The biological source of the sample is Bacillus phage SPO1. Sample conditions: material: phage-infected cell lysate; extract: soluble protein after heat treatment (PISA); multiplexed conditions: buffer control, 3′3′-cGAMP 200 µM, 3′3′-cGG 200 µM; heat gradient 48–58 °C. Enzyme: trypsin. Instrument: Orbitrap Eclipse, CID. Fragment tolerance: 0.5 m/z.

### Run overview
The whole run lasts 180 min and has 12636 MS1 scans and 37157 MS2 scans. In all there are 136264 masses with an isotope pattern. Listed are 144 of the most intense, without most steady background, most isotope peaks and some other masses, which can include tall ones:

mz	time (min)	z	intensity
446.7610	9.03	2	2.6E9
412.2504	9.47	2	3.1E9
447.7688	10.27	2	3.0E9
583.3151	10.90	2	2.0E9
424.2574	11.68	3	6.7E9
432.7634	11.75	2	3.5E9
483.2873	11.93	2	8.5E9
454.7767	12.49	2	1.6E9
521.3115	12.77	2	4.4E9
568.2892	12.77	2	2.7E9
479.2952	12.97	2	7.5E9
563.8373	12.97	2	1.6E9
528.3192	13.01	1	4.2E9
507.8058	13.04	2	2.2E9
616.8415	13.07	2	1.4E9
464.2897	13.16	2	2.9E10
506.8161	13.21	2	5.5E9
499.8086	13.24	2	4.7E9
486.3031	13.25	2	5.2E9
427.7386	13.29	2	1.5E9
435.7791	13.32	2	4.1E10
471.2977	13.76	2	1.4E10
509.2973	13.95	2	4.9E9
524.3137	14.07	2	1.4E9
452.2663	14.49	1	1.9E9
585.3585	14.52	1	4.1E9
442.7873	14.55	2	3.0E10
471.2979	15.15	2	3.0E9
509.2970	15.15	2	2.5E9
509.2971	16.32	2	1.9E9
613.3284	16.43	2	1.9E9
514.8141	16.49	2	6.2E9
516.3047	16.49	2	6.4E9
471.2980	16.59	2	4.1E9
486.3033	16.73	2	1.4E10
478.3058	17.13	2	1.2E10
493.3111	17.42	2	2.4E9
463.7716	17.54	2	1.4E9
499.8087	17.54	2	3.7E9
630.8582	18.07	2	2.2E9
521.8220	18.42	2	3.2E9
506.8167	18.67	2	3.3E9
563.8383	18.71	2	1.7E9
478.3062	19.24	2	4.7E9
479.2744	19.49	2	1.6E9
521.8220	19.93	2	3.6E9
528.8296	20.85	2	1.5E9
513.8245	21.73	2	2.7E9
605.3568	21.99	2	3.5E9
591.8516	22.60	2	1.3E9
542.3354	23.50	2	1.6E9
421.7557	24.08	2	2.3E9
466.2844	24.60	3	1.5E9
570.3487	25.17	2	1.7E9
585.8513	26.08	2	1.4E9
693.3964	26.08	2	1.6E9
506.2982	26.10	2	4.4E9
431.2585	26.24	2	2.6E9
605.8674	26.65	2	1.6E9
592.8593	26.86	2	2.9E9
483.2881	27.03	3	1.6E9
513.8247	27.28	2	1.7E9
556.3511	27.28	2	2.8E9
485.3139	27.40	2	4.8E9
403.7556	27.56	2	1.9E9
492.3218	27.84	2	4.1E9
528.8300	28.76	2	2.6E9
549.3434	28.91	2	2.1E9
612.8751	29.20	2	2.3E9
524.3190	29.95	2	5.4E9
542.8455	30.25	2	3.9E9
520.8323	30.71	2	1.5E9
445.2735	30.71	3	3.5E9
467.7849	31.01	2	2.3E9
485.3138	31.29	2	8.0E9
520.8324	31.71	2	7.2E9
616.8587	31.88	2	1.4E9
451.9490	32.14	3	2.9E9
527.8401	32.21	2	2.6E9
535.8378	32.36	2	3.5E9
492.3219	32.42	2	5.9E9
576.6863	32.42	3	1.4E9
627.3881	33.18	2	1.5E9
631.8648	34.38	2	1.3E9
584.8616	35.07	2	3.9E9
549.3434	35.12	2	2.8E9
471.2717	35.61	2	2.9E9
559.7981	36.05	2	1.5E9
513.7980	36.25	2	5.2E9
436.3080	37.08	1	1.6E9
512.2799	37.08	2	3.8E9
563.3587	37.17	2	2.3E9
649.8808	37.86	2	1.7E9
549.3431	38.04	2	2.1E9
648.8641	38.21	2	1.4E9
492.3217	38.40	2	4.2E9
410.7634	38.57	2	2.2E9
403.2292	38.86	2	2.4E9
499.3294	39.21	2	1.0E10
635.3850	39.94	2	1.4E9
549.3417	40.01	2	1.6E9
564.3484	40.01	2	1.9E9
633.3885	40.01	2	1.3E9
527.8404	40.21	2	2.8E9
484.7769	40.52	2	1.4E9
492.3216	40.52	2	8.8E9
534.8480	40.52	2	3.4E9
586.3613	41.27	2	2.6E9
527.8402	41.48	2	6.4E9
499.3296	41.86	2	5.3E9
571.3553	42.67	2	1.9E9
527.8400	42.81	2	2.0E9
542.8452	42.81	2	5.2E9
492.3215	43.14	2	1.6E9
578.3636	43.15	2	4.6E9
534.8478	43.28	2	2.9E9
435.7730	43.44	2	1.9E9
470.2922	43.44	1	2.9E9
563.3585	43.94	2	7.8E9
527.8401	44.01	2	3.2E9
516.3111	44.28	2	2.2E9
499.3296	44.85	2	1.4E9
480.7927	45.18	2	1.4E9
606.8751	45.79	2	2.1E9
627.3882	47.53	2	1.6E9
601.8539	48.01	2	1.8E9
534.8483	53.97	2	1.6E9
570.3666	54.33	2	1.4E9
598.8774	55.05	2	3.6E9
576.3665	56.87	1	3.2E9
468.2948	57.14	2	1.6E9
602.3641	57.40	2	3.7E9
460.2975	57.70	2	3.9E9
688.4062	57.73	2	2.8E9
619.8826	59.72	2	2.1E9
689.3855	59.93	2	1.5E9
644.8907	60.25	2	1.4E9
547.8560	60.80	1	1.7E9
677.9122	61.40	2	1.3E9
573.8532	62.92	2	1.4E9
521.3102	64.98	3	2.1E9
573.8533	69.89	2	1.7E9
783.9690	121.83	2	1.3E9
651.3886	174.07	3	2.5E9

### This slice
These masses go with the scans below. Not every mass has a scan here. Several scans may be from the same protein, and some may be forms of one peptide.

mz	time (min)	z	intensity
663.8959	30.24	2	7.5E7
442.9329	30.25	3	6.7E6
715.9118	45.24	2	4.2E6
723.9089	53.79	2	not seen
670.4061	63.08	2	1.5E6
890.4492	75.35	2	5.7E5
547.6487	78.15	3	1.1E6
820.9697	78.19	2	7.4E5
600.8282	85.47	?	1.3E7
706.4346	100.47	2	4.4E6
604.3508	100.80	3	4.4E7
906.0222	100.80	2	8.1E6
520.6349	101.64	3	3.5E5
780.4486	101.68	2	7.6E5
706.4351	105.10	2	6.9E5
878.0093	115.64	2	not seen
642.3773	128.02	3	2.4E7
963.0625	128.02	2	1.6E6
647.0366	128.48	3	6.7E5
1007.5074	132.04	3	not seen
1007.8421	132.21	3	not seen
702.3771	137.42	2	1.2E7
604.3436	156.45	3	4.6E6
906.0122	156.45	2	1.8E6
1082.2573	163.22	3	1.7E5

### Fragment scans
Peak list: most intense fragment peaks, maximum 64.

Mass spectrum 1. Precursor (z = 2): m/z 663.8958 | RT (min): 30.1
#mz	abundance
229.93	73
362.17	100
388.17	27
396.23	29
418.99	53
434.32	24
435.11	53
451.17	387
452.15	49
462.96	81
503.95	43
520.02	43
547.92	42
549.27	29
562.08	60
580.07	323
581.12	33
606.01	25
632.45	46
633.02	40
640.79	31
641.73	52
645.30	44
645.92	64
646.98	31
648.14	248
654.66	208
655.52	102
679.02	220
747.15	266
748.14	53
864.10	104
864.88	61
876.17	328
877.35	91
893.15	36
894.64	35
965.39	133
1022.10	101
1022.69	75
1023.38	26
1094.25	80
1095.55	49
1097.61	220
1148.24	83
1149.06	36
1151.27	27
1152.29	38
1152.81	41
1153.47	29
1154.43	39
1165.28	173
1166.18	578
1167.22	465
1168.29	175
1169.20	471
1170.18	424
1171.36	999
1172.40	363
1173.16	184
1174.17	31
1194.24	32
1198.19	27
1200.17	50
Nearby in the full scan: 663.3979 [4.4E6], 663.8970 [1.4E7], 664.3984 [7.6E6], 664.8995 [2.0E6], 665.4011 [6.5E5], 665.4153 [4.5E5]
Likeliest peptide: [+304.2071]-GTGQVEK[+304.2071], probability 98%
Source protein: Gp24.1 (24.1, B6V2L1)
Explained peaks: b1+ 362.17 | a2+ 435.11 | y1+ 451.17 | y1+ iso1 452.15 | b2+ 462.96 | b3+ 520.02 | y2-H2O+ 562.08 | y2+ 580.07 | y2+ iso1 581.12 | b4+ 648.14 | parent-H2O++ 654.66 | y3+ 679.02 | b5+ 747.15 | b5+ iso1 748.14 | y5+ 864.10 | b6+ 876.17 | b6+ iso1 877.35 | y6+ 965.39

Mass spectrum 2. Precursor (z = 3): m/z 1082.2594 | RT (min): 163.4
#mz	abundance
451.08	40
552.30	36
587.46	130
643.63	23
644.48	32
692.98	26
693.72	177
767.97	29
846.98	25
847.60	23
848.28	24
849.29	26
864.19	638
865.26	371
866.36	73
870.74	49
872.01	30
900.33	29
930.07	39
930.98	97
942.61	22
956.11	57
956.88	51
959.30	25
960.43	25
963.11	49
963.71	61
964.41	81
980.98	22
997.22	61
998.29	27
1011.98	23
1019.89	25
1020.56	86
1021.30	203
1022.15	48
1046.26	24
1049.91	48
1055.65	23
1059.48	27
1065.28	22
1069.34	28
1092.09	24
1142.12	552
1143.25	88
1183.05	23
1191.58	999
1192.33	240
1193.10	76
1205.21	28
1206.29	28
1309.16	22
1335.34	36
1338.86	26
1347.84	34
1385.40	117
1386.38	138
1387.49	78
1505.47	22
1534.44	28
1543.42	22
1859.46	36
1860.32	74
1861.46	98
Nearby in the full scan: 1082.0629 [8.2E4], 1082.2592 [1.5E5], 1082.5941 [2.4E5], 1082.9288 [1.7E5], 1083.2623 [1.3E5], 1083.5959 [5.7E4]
Likeliest peptide: [+304.2071]-VGYSHPVEIVPEEGIEIEVPSQTK[+304.2071], probability 90%
Explained peaks: y1+ 451.08 | y2+ 552.30 | b8++ 587.46 | b9++ 643.63 | b10++ 693.72 | b5+ 848.28 | y5+ 864.19 | y5+ iso1 865.26 | b13++ 870.74 | y14++ 930.98 | b16++ 1020.56 | b19++ 1191.58 | b10+ 1385.40

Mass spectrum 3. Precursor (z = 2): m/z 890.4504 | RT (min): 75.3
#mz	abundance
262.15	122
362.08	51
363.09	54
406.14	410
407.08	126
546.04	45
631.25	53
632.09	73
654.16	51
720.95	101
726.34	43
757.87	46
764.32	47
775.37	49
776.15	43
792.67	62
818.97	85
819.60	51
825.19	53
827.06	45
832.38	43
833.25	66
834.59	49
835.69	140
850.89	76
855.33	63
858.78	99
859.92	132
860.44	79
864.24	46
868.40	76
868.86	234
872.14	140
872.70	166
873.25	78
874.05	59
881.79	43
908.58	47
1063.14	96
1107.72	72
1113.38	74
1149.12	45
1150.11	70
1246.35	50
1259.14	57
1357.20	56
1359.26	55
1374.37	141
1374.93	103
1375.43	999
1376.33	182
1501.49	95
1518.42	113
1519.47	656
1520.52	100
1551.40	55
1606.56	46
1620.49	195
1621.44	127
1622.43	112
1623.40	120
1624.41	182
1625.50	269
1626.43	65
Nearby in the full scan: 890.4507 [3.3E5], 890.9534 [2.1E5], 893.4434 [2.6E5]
Likeliest peptide: [+304.2071]-TPQSGGLNWGTDSR, probability 99%
Source protein: Gp24.1 (24.1, B6V2L1)
Explained peaks: y2+ 262.15 | b1+ 406.14 | b1+ iso1 407.08 | b3+ 631.25 | y6+ 720.95 | b5+ 775.37 | b6+ 832.38 | y13+ 1374.37 | b12-NH3+ 1501.49 | b12+ 1518.42

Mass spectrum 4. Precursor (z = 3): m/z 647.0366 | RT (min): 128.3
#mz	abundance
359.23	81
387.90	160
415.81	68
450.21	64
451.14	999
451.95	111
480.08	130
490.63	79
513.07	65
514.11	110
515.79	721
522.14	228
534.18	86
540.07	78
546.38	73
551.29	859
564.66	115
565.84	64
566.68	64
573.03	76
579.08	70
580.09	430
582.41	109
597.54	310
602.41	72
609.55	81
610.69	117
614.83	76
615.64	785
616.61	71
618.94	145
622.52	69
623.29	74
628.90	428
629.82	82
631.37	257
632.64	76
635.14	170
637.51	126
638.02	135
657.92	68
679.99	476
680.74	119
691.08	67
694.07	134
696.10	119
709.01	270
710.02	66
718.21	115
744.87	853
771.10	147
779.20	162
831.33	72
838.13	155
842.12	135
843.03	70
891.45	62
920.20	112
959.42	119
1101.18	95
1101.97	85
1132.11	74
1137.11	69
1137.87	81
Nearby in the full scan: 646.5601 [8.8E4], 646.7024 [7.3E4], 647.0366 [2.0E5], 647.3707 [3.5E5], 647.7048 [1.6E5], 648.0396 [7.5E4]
Likeliest peptide: [+304.2071]-TQAILQAAEEEK[+304.2071], probability 99%
Explained peaks: y1+ 451.14 | y1+ iso1 451.95 | b6++ 480.08 | y6++ 490.63 | b7++ 515.79 | b2+ 534.18 | b8++ 551.29 | y2+ 580.09 | b9++ 615.64 | b10++ 679.99 | y3-H2O+ 691.08 | y3+ 709.01 | y3+ iso1 710.02 | b4+ 718.21 | b11++ 744.87 | b5+ 831.33 | y4+ 838.13 | b6+ 959.42

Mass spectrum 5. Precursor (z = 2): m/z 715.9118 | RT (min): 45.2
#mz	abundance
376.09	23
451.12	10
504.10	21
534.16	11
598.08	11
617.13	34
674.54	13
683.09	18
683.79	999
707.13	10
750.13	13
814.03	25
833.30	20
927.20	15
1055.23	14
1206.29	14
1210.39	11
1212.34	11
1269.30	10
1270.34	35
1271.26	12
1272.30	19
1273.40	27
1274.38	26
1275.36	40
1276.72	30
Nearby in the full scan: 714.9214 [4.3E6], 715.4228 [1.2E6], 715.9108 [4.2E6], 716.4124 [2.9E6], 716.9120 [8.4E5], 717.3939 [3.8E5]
Likeliest peptide: [+304.2071]-AQISEM[+15.9949]K[+304.2071], probability 90%
Explained peaks: b1+ 376.09 | y1+ 451.12 | b2+ 504.10 | y2+ 598.08 | b3+ 617.13 | y4+ 814.03 | b5+ 833.30

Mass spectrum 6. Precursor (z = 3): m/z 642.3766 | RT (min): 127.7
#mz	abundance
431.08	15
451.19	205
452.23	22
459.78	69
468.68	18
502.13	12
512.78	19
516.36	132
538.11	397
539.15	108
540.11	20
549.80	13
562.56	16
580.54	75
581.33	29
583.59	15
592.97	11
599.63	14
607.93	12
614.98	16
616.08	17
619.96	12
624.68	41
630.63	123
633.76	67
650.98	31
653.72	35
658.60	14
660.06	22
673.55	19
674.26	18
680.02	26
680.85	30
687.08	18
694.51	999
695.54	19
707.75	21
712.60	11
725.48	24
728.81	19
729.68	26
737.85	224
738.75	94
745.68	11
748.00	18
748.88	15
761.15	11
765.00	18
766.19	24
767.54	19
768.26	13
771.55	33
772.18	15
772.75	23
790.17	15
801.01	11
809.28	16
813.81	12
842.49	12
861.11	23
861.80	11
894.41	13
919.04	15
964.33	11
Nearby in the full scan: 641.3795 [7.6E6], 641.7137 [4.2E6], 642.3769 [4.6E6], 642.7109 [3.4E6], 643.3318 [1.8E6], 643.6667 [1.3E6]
Likeliest peptide: [+304.2071]-ETAAALGIENISK[+304.2071], probability 99%
Explained peaks: y1+ 451.19 | y1+ iso1 452.23 | b7++ 459.78 | b8++ 516.36 | y2+ 538.11 | y2+ iso1 539.15 | y9++ 624.68 | b11++ 694.51 | b12++ 737.85 | b6+ 861.11

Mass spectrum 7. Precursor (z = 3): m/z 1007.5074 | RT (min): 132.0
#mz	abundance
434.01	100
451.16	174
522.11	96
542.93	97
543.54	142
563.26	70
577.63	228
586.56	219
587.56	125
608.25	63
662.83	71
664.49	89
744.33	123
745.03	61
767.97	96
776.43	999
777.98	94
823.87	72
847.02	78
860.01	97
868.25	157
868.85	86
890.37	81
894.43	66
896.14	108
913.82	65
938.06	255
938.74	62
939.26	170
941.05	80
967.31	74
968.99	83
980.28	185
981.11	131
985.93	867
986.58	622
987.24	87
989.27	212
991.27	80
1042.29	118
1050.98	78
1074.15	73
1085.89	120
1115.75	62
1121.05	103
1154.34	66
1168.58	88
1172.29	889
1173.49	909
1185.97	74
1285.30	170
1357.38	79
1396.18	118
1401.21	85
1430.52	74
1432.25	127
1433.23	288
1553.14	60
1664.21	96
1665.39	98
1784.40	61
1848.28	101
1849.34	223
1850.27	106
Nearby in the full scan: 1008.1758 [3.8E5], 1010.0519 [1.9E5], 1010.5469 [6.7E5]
Likeliest peptide: [+304.2071]-EETSSTFM[+15.9949]GNFIAIPHGTEEAK[+304.2071], probability 99%
Explained peaks: b1+ 434.01 | y1+ 451.16 | y2+ 522.11 | b7++ 543.54 | b2+ 563.26 | y8++ 586.56 | b11++ 776.43 | b12-H2O++ 823.87 | b13++ 868.25 | y14++ 894.43 | y6+ 938.06 | b16++ 1042.29 | b18++ 1121.05 | y8-H2O+ 1154.34 | y8+ 1172.29 | b19++ 1185.97

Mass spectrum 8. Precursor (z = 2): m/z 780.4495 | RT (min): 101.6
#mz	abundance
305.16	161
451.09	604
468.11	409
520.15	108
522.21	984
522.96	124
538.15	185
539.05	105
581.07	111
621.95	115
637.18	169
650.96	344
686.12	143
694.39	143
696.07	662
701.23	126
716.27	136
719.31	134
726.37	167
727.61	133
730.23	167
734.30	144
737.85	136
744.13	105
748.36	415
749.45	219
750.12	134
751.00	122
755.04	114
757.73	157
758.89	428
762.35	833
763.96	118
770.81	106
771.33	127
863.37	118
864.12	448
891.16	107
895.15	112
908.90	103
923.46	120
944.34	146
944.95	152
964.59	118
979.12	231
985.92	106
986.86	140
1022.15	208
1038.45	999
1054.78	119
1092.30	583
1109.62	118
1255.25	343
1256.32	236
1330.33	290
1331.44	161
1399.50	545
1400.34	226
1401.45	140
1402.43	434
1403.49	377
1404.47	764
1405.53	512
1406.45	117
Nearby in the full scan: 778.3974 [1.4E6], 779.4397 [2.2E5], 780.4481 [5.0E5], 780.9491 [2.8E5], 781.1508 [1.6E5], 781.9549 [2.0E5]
Likeliest peptide: [+304.2071]-YIDNLDAK[+304.2071], probability 99%
Explained peaks: y1+ 451.09 | b1+ 468.11 | y2+ 522.21 | b2+ 581.07 | y3+ 637.18 | b3+ 696.07 | y4+ 750.12 | parent-H2O++ 771.33 | y5+ 864.12 | b5+ 923.46 | y6+ 979.12 | b6+ 1038.45 | y7+ 1092.30

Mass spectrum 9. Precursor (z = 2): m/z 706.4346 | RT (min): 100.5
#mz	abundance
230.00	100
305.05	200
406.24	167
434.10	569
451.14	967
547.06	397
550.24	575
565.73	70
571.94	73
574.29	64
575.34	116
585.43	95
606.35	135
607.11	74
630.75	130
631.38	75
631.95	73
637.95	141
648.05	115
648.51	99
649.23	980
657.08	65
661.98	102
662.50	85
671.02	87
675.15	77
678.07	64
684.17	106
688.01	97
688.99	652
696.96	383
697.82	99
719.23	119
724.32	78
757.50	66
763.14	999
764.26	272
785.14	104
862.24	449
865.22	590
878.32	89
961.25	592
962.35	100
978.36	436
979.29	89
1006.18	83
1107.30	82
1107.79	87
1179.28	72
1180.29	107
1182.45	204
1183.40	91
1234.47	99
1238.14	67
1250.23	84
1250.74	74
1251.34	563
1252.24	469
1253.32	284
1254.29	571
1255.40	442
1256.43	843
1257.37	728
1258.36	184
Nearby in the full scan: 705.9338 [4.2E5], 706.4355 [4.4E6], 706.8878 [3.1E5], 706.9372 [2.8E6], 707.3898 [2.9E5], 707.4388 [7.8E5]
Likeliest peptide: [+304.2071]-EITDVVK[+304.2071], probability 99%
Explained peaks: a1+ 406.24 | b1+ 434.10 | y1+ 451.14 | b2+ 547.06 | y2+ 550.24 | b3+ 648.05 | y3+ 649.23 | parent-H2O++ 696.96 | b4+ 763.14 | b5+ 862.24 | y5+ 865.22 | b6+ 961.25 | b6+ iso1 962.35 | y6+ 978.36 | y6+ iso1 979.29

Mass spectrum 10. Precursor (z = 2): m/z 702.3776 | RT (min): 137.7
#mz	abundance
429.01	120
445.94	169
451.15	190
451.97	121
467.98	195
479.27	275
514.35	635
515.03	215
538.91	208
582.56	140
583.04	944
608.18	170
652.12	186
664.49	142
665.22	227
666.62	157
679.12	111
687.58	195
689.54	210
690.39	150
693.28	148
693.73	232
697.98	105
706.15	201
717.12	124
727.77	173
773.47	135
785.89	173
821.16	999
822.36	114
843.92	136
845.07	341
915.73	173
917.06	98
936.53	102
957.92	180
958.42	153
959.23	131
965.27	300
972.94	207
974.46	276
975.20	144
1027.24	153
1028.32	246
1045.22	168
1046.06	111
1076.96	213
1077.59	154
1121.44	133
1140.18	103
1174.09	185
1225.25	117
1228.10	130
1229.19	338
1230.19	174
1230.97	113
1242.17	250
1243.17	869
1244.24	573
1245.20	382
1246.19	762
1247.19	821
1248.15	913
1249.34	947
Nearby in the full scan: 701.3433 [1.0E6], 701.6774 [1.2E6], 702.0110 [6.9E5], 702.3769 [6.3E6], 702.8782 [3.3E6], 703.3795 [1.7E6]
Likeliest peptide: [+304.2071]-YDDFISLAR, probability 85%
Source protein: Gp24.1 (24.1, B6V2L1)
Explained peaks: y4-NH3+ 429.01 | y4+ 445.94 | b1+ 467.98 | b2+ 583.04 | parent-H2O++ 693.28 | b3+ 697.98 | y6+ 706.15 | y7+ 821.16 | y7+ iso1 822.36 | b4+ 845.07 | b6-H2O+ 1027.24 | b6+ 1045.22 | b6+ iso1 1046.06

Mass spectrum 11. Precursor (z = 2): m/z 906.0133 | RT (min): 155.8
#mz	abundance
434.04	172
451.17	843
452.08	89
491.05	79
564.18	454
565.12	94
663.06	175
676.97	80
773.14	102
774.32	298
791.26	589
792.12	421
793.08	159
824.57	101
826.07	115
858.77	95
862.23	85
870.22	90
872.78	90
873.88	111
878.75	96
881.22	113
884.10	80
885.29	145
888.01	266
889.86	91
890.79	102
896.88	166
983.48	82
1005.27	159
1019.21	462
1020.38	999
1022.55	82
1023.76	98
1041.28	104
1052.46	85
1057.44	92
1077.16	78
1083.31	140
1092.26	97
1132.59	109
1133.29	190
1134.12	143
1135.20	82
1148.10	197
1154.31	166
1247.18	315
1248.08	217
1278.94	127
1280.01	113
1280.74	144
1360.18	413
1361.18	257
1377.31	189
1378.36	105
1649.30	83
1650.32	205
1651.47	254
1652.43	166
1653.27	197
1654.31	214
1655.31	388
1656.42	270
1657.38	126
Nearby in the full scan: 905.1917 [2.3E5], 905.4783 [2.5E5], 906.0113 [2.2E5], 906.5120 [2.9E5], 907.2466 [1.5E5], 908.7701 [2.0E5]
Likeliest peptide: [+304.2071]-EGWDLDQVIK[+304.2071], probability 99%
Source protein: Gp24.1 (24.1, B6V2L1)
Explained peaks: b1+ 434.04 | y1+ 451.17 | y1+ iso1 452.08 | b2+ 491.05 | y2+ 564.18 | y2+ iso1 565.12 | y3+ 663.06 | b3+ 676.97 | y4-NH3+ or b4-H2O+ 774.32 | y4+ 791.26 | parent-H2O++ 896.88 | y6+ 1019.21 | b6+ 1020.38 | b8+ 1247.18 | b8+ iso1 1248.08 | y9+ 1377.31 | y9+ iso1 1378.36

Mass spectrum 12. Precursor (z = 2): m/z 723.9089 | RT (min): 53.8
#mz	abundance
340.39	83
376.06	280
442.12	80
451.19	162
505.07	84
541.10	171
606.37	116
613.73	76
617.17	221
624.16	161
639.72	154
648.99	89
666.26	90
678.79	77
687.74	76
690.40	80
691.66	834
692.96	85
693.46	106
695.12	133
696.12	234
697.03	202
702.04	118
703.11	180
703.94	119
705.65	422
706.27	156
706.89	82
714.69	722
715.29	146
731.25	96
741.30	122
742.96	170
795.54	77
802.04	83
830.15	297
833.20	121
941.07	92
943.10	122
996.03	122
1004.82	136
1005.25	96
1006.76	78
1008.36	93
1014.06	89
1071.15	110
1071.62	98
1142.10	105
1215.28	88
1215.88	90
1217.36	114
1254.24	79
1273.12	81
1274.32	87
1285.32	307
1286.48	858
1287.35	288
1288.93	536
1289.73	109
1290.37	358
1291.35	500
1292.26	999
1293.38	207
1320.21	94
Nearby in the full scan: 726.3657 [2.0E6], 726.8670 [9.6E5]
Compared with scan 5, the neutral mass is about 15.99 Da heavier. Recurring here: that scan's b1+, b3+, b5+ and y1+. Shifted by that mass: scan 5's y4+ to 830.15.
Likeliest peptide: [+304.2071]-AQISEM[+31.9898]K[+304.2071], probability 90%
Explained peaks: b1+ 376.06 | y1+ 451.19 | b3+ 617.17 | parent-H2O++ 714.69 | y3+ 742.96 | y4+ 830.15 | b5+ 833.20 | y6+ 1071.62

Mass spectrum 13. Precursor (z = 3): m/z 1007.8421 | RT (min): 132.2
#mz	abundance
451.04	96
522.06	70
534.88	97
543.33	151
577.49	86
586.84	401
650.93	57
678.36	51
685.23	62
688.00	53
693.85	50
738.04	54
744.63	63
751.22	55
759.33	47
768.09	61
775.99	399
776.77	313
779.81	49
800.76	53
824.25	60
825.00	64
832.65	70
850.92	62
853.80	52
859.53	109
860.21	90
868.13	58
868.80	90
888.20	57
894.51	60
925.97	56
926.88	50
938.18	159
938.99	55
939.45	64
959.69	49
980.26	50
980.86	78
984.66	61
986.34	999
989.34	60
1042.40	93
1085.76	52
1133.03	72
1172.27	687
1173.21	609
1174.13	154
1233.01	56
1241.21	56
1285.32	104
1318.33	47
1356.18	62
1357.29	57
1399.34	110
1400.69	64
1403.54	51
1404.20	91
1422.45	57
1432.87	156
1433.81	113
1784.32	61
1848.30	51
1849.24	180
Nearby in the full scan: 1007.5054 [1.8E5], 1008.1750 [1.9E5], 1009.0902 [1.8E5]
Likeliest peptide: [+304.2071]-EETSSTFM[+15.9949]GNFIAIPHGTEEAK[+304.2071] via the M+1 peak, probability 75%
Explained peaks: y1+ 451.04 | y2+ 522.06 | a2+ 534.88 | y13+++ 577.49 | y8++ 586.84 | y3+ 650.93 | b4+ 751.22 | b11++ 775.99 | b12++ 832.65 | b13-H2O++ or b13-NH3++ 859.53 | b13++ 868.80 | y14++ 894.51 | y6+ 938.18 | b16++ 1042.40 | y8+ 1172.27 | y8+ iso1 1173.21 | y9+ or b21++ 1285.32 | b10+ 1404.20

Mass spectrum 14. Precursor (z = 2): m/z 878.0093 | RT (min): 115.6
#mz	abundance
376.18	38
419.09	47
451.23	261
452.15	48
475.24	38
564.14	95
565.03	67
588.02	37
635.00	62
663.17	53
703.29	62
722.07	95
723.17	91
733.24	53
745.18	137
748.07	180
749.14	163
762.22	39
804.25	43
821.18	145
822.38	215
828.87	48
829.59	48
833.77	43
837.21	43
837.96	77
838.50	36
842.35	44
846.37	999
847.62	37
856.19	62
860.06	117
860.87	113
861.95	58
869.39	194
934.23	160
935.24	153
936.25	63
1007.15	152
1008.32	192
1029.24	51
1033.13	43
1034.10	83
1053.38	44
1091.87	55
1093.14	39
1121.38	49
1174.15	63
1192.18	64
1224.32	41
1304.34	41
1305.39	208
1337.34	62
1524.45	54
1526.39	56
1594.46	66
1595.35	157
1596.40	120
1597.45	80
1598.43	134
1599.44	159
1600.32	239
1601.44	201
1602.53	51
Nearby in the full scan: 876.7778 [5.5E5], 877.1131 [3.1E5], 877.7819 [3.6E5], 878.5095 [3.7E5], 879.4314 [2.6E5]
Likeliest peptide: [+304.2071]-NLTDADVSALK[+304.2071], probability 99%
Explained peaks: b1+ 419.09 | y1+ 451.23 | y1+ iso1 452.15 | y2+ 564.14 | y3+ 635.00 | y4+ 722.07 | b4+ 748.07 | y5-NH3+ 804.25 | y5+ 821.18 | b6+ 934.23 | y7+ 1007.15 | b7+ 1033.13 | b9-NH3+ 1174.15 | b10+ 1304.34

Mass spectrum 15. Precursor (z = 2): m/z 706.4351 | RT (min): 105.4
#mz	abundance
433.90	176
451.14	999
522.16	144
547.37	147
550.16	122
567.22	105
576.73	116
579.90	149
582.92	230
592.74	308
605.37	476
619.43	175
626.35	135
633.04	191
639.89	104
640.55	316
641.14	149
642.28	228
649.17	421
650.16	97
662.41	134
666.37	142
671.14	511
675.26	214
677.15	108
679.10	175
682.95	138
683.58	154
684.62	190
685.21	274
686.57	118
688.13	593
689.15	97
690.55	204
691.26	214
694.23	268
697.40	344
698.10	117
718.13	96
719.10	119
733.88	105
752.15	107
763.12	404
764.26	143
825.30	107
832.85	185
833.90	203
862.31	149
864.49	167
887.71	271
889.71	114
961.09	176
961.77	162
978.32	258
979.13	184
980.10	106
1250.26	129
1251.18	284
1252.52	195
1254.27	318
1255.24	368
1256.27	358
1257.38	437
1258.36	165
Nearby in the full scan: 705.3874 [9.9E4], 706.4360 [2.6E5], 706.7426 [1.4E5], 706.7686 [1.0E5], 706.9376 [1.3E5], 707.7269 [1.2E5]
The same precursor as scan 9, but 5 min later. The peaks in common include scan 9's b1+, b4+, b5+, y1+, y2+, y3+ and y6+.
Likeliest peptide: [+304.2071]-EITDVVK[+304.2071], probability 95%
Explained peaks: b1+ 433.90 | y1+ 451.14 | y2+ 550.16 | y3+ 649.17 | y3+ iso1 650.16 | parent-H2O++ 697.40 | b4+ 763.12 | b5+ 862.31 | y6+ 978.32 | y6+ iso1 979.13

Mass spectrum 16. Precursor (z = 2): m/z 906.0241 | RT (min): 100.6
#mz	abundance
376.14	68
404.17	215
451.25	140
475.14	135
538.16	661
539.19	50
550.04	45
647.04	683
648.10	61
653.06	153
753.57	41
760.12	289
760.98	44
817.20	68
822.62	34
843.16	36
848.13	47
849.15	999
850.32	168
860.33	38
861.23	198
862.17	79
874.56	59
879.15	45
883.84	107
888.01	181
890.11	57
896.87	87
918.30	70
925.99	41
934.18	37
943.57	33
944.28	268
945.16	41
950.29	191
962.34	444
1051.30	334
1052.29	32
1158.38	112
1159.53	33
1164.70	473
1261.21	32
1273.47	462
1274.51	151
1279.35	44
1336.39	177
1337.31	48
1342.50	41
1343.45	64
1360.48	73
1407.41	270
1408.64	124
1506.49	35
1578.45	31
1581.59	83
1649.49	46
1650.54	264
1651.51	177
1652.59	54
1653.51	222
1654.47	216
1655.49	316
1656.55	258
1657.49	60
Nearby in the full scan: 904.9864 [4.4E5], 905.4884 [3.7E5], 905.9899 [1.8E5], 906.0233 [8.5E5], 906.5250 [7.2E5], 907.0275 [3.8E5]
Likeliest peptide: [+304.2071]-VAGDITTPVDSK[+304.2071], probability 99%
Source protein: Gp24.1 (24.1, B6V2L1)
Explained peaks: a1+ 376.14 | b1+ 404.17 | y1+ 451.25 | b2+ 475.14 | y2+ 538.16 | y2+ iso1 539.19 | b4+ 647.04 | b4+ iso1 648.10 | y3+ 653.06 | b5+ 760.12 | b5+ iso1 760.98 | b6-H2O+ 843.16 | y5+ 849.15 | y5+ iso1 850.32 | b6+ 861.23 | b6+ iso1 862.17 | parent-H2O++ 896.87 | b7-H2O+ 944.28 | b7-H2O+ iso1 945.16 | y6+ 950.29 | b7+ 962.34 | y7+ 1051.30 | y7+ iso1 1052.29 | b9+ 1158.38 | b9+ iso1 1159.53 | y8+ 1164.70 | b10+ 1273.47 | b10+ iso1 1274.51 | y9+ 1279.35 | y10+ 1336.39 | y10+ iso1 1337.31 | b11-H2O+ 1342.50 | b11+ 1360.48 | y11+ 1407.41

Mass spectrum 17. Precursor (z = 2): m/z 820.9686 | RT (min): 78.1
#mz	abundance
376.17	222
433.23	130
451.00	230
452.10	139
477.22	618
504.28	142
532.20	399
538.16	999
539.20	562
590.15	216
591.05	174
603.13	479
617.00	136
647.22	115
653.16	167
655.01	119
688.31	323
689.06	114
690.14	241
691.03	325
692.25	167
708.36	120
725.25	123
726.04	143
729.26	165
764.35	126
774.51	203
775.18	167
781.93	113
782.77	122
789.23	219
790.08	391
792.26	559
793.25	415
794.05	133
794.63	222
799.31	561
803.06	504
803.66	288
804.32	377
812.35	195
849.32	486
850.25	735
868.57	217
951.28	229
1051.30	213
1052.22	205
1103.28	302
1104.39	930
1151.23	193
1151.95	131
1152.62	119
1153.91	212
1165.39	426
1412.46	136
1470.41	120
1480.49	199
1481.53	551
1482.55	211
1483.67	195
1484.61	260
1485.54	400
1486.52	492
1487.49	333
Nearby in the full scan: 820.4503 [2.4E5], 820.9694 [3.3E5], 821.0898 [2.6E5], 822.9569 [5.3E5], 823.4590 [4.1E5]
Against scan 16, the neutral mass is about 170.11 Da lighter. Recurring here: that scan's y1+, y2+, y3+, y5+ and y7+. Shifted by that mass: scan 16's b4+ to 477.22 (b2+ here), b5+ to 590.15 (b3+ here), b6+ to 691.03 (b4+ here), b7+ to 792.26 (b5+ here), b10+ to 1103.28 (b8+ here).
Likeliest peptide: [+304.2071]-GDITTPVDSK[+304.2071], probability 99%
Source protein: Gp24.1 (24.1, B6V2L1)
Explained peaks: y1-H2O+ 433.23 | y1+ 451.00 | b2+ 477.22 | y2+ 538.16 | b3+ 590.15 | y3+ 653.16 | b4+ 691.03 | b5+ 792.26 | y5+ 849.32 | y7+ 1051.30 | b8+ 1103.28

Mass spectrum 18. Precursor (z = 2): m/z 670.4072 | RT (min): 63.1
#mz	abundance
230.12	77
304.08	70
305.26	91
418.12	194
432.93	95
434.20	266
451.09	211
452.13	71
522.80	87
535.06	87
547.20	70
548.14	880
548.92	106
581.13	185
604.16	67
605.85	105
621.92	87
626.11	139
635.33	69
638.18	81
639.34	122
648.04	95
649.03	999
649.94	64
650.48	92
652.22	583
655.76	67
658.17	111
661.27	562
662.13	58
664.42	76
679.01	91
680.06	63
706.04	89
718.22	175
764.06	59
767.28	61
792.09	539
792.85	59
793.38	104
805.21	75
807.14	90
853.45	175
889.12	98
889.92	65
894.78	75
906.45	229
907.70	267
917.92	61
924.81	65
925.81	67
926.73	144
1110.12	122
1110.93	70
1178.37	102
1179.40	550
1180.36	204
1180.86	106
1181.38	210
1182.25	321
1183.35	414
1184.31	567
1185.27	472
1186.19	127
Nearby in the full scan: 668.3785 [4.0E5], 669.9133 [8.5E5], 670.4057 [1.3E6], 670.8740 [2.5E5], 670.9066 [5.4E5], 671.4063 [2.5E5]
Likeliest peptide: [+304.2071]-ETSGLPK[+304.2071], probability 98%
Explained peaks: b1+ 434.20 | y1+ 451.09 | y1+ iso1 452.13 | b2+ 535.06 | y2+ 548.14 | b3-H2O+ 604.16 | b3+ 621.92 | b4+ 679.01 | y4+ 718.22 | b5+ 792.09 | y5+ 805.21 | b6+ 889.12 | b6+ iso1 889.92 | y6+ 906.45

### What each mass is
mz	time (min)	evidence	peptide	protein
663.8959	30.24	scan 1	[+304.2071]-GTGQVEK[+304.2071]	Gp24.1 (B6V2L1)
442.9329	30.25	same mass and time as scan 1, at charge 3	[+304.2071]-GTGQVEK[+304.2071]	Gp24.1 (B6V2L1)
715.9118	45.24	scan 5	[+304.2071]-AQISEM[+15.9949]K[+304.2071]	-
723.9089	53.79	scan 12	[+304.2071]-AQISEM[+31.9898]K[+304.2071]	-
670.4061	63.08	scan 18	[+304.2071]-ETSGLPK[+304.2071]	-
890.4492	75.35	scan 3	[+304.2071]-TPQSGGLNWGTDSR	Gp24.1 (B6V2L1)
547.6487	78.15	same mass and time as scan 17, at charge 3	[+304.2071]-GDITTPVDSK[+304.2071]	Gp24.1 (B6V2L1)
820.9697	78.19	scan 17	[+304.2071]-GDITTPVDSK[+304.2071]	Gp24.1 (B6V2L1)
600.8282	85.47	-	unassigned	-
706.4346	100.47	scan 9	[+304.2071]-EITDVVK[+304.2071]	-
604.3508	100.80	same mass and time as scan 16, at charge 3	[+304.2071]-VAGDITTPVDSK[+304.2071]	Gp24.1 (B6V2L1)
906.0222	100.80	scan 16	[+304.2071]-VAGDITTPVDSK[+304.2071]	Gp24.1 (B6V2L1)
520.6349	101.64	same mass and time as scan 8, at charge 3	[+304.2071]-YIDNLDAK[+304.2071]	-
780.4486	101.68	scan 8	[+304.2071]-YIDNLDAK[+304.2071]	-
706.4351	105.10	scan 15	[+304.2071]-EITDVVK[+304.2071]	-
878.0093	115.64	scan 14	[+304.2071]-NLTDADVSALK[+304.2071]	-
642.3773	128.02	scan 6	[+304.2071]-ETAAALGIENISK[+304.2071]	-
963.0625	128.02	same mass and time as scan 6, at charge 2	[+304.2071]-ETAAALGIENISK[+304.2071]	-
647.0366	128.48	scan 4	[+304.2071]-TQAILQAAEEEK[+304.2071]	-
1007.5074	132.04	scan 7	[+304.2071]-EETSSTFM[+15.9949]GNFIAIPHGTEEAK[+304.2071]	-
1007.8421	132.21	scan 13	[+304.2071]-EETSSTFM[+15.9949]GNFIAIPHGTEEAK[+304.2071] via the M+1 peak (uncertain)	-
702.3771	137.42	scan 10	[+304.2071]-YDDFISLAR	Gp24.1 (B6V2L1)
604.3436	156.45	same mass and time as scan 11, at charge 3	[+304.2071]-EGWDLDQVIK[+304.2071]	Gp24.1 (B6V2L1)
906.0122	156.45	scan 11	[+304.2071]-EGWDLDQVIK[+304.2071]	Gp24.1 (B6V2L1)
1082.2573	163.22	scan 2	[+304.2071]-VGYSHPVEIVPEEGIEIEVPSQTK[+304.2071]	-

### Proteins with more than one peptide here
- Scans 1, 3, 10, 11, 16 and 17: 6 peptides of Gp24.1 (24.1, B6V2L1). These scans cover residues 35-60, 71-87 and 120-128 of its 173 residues.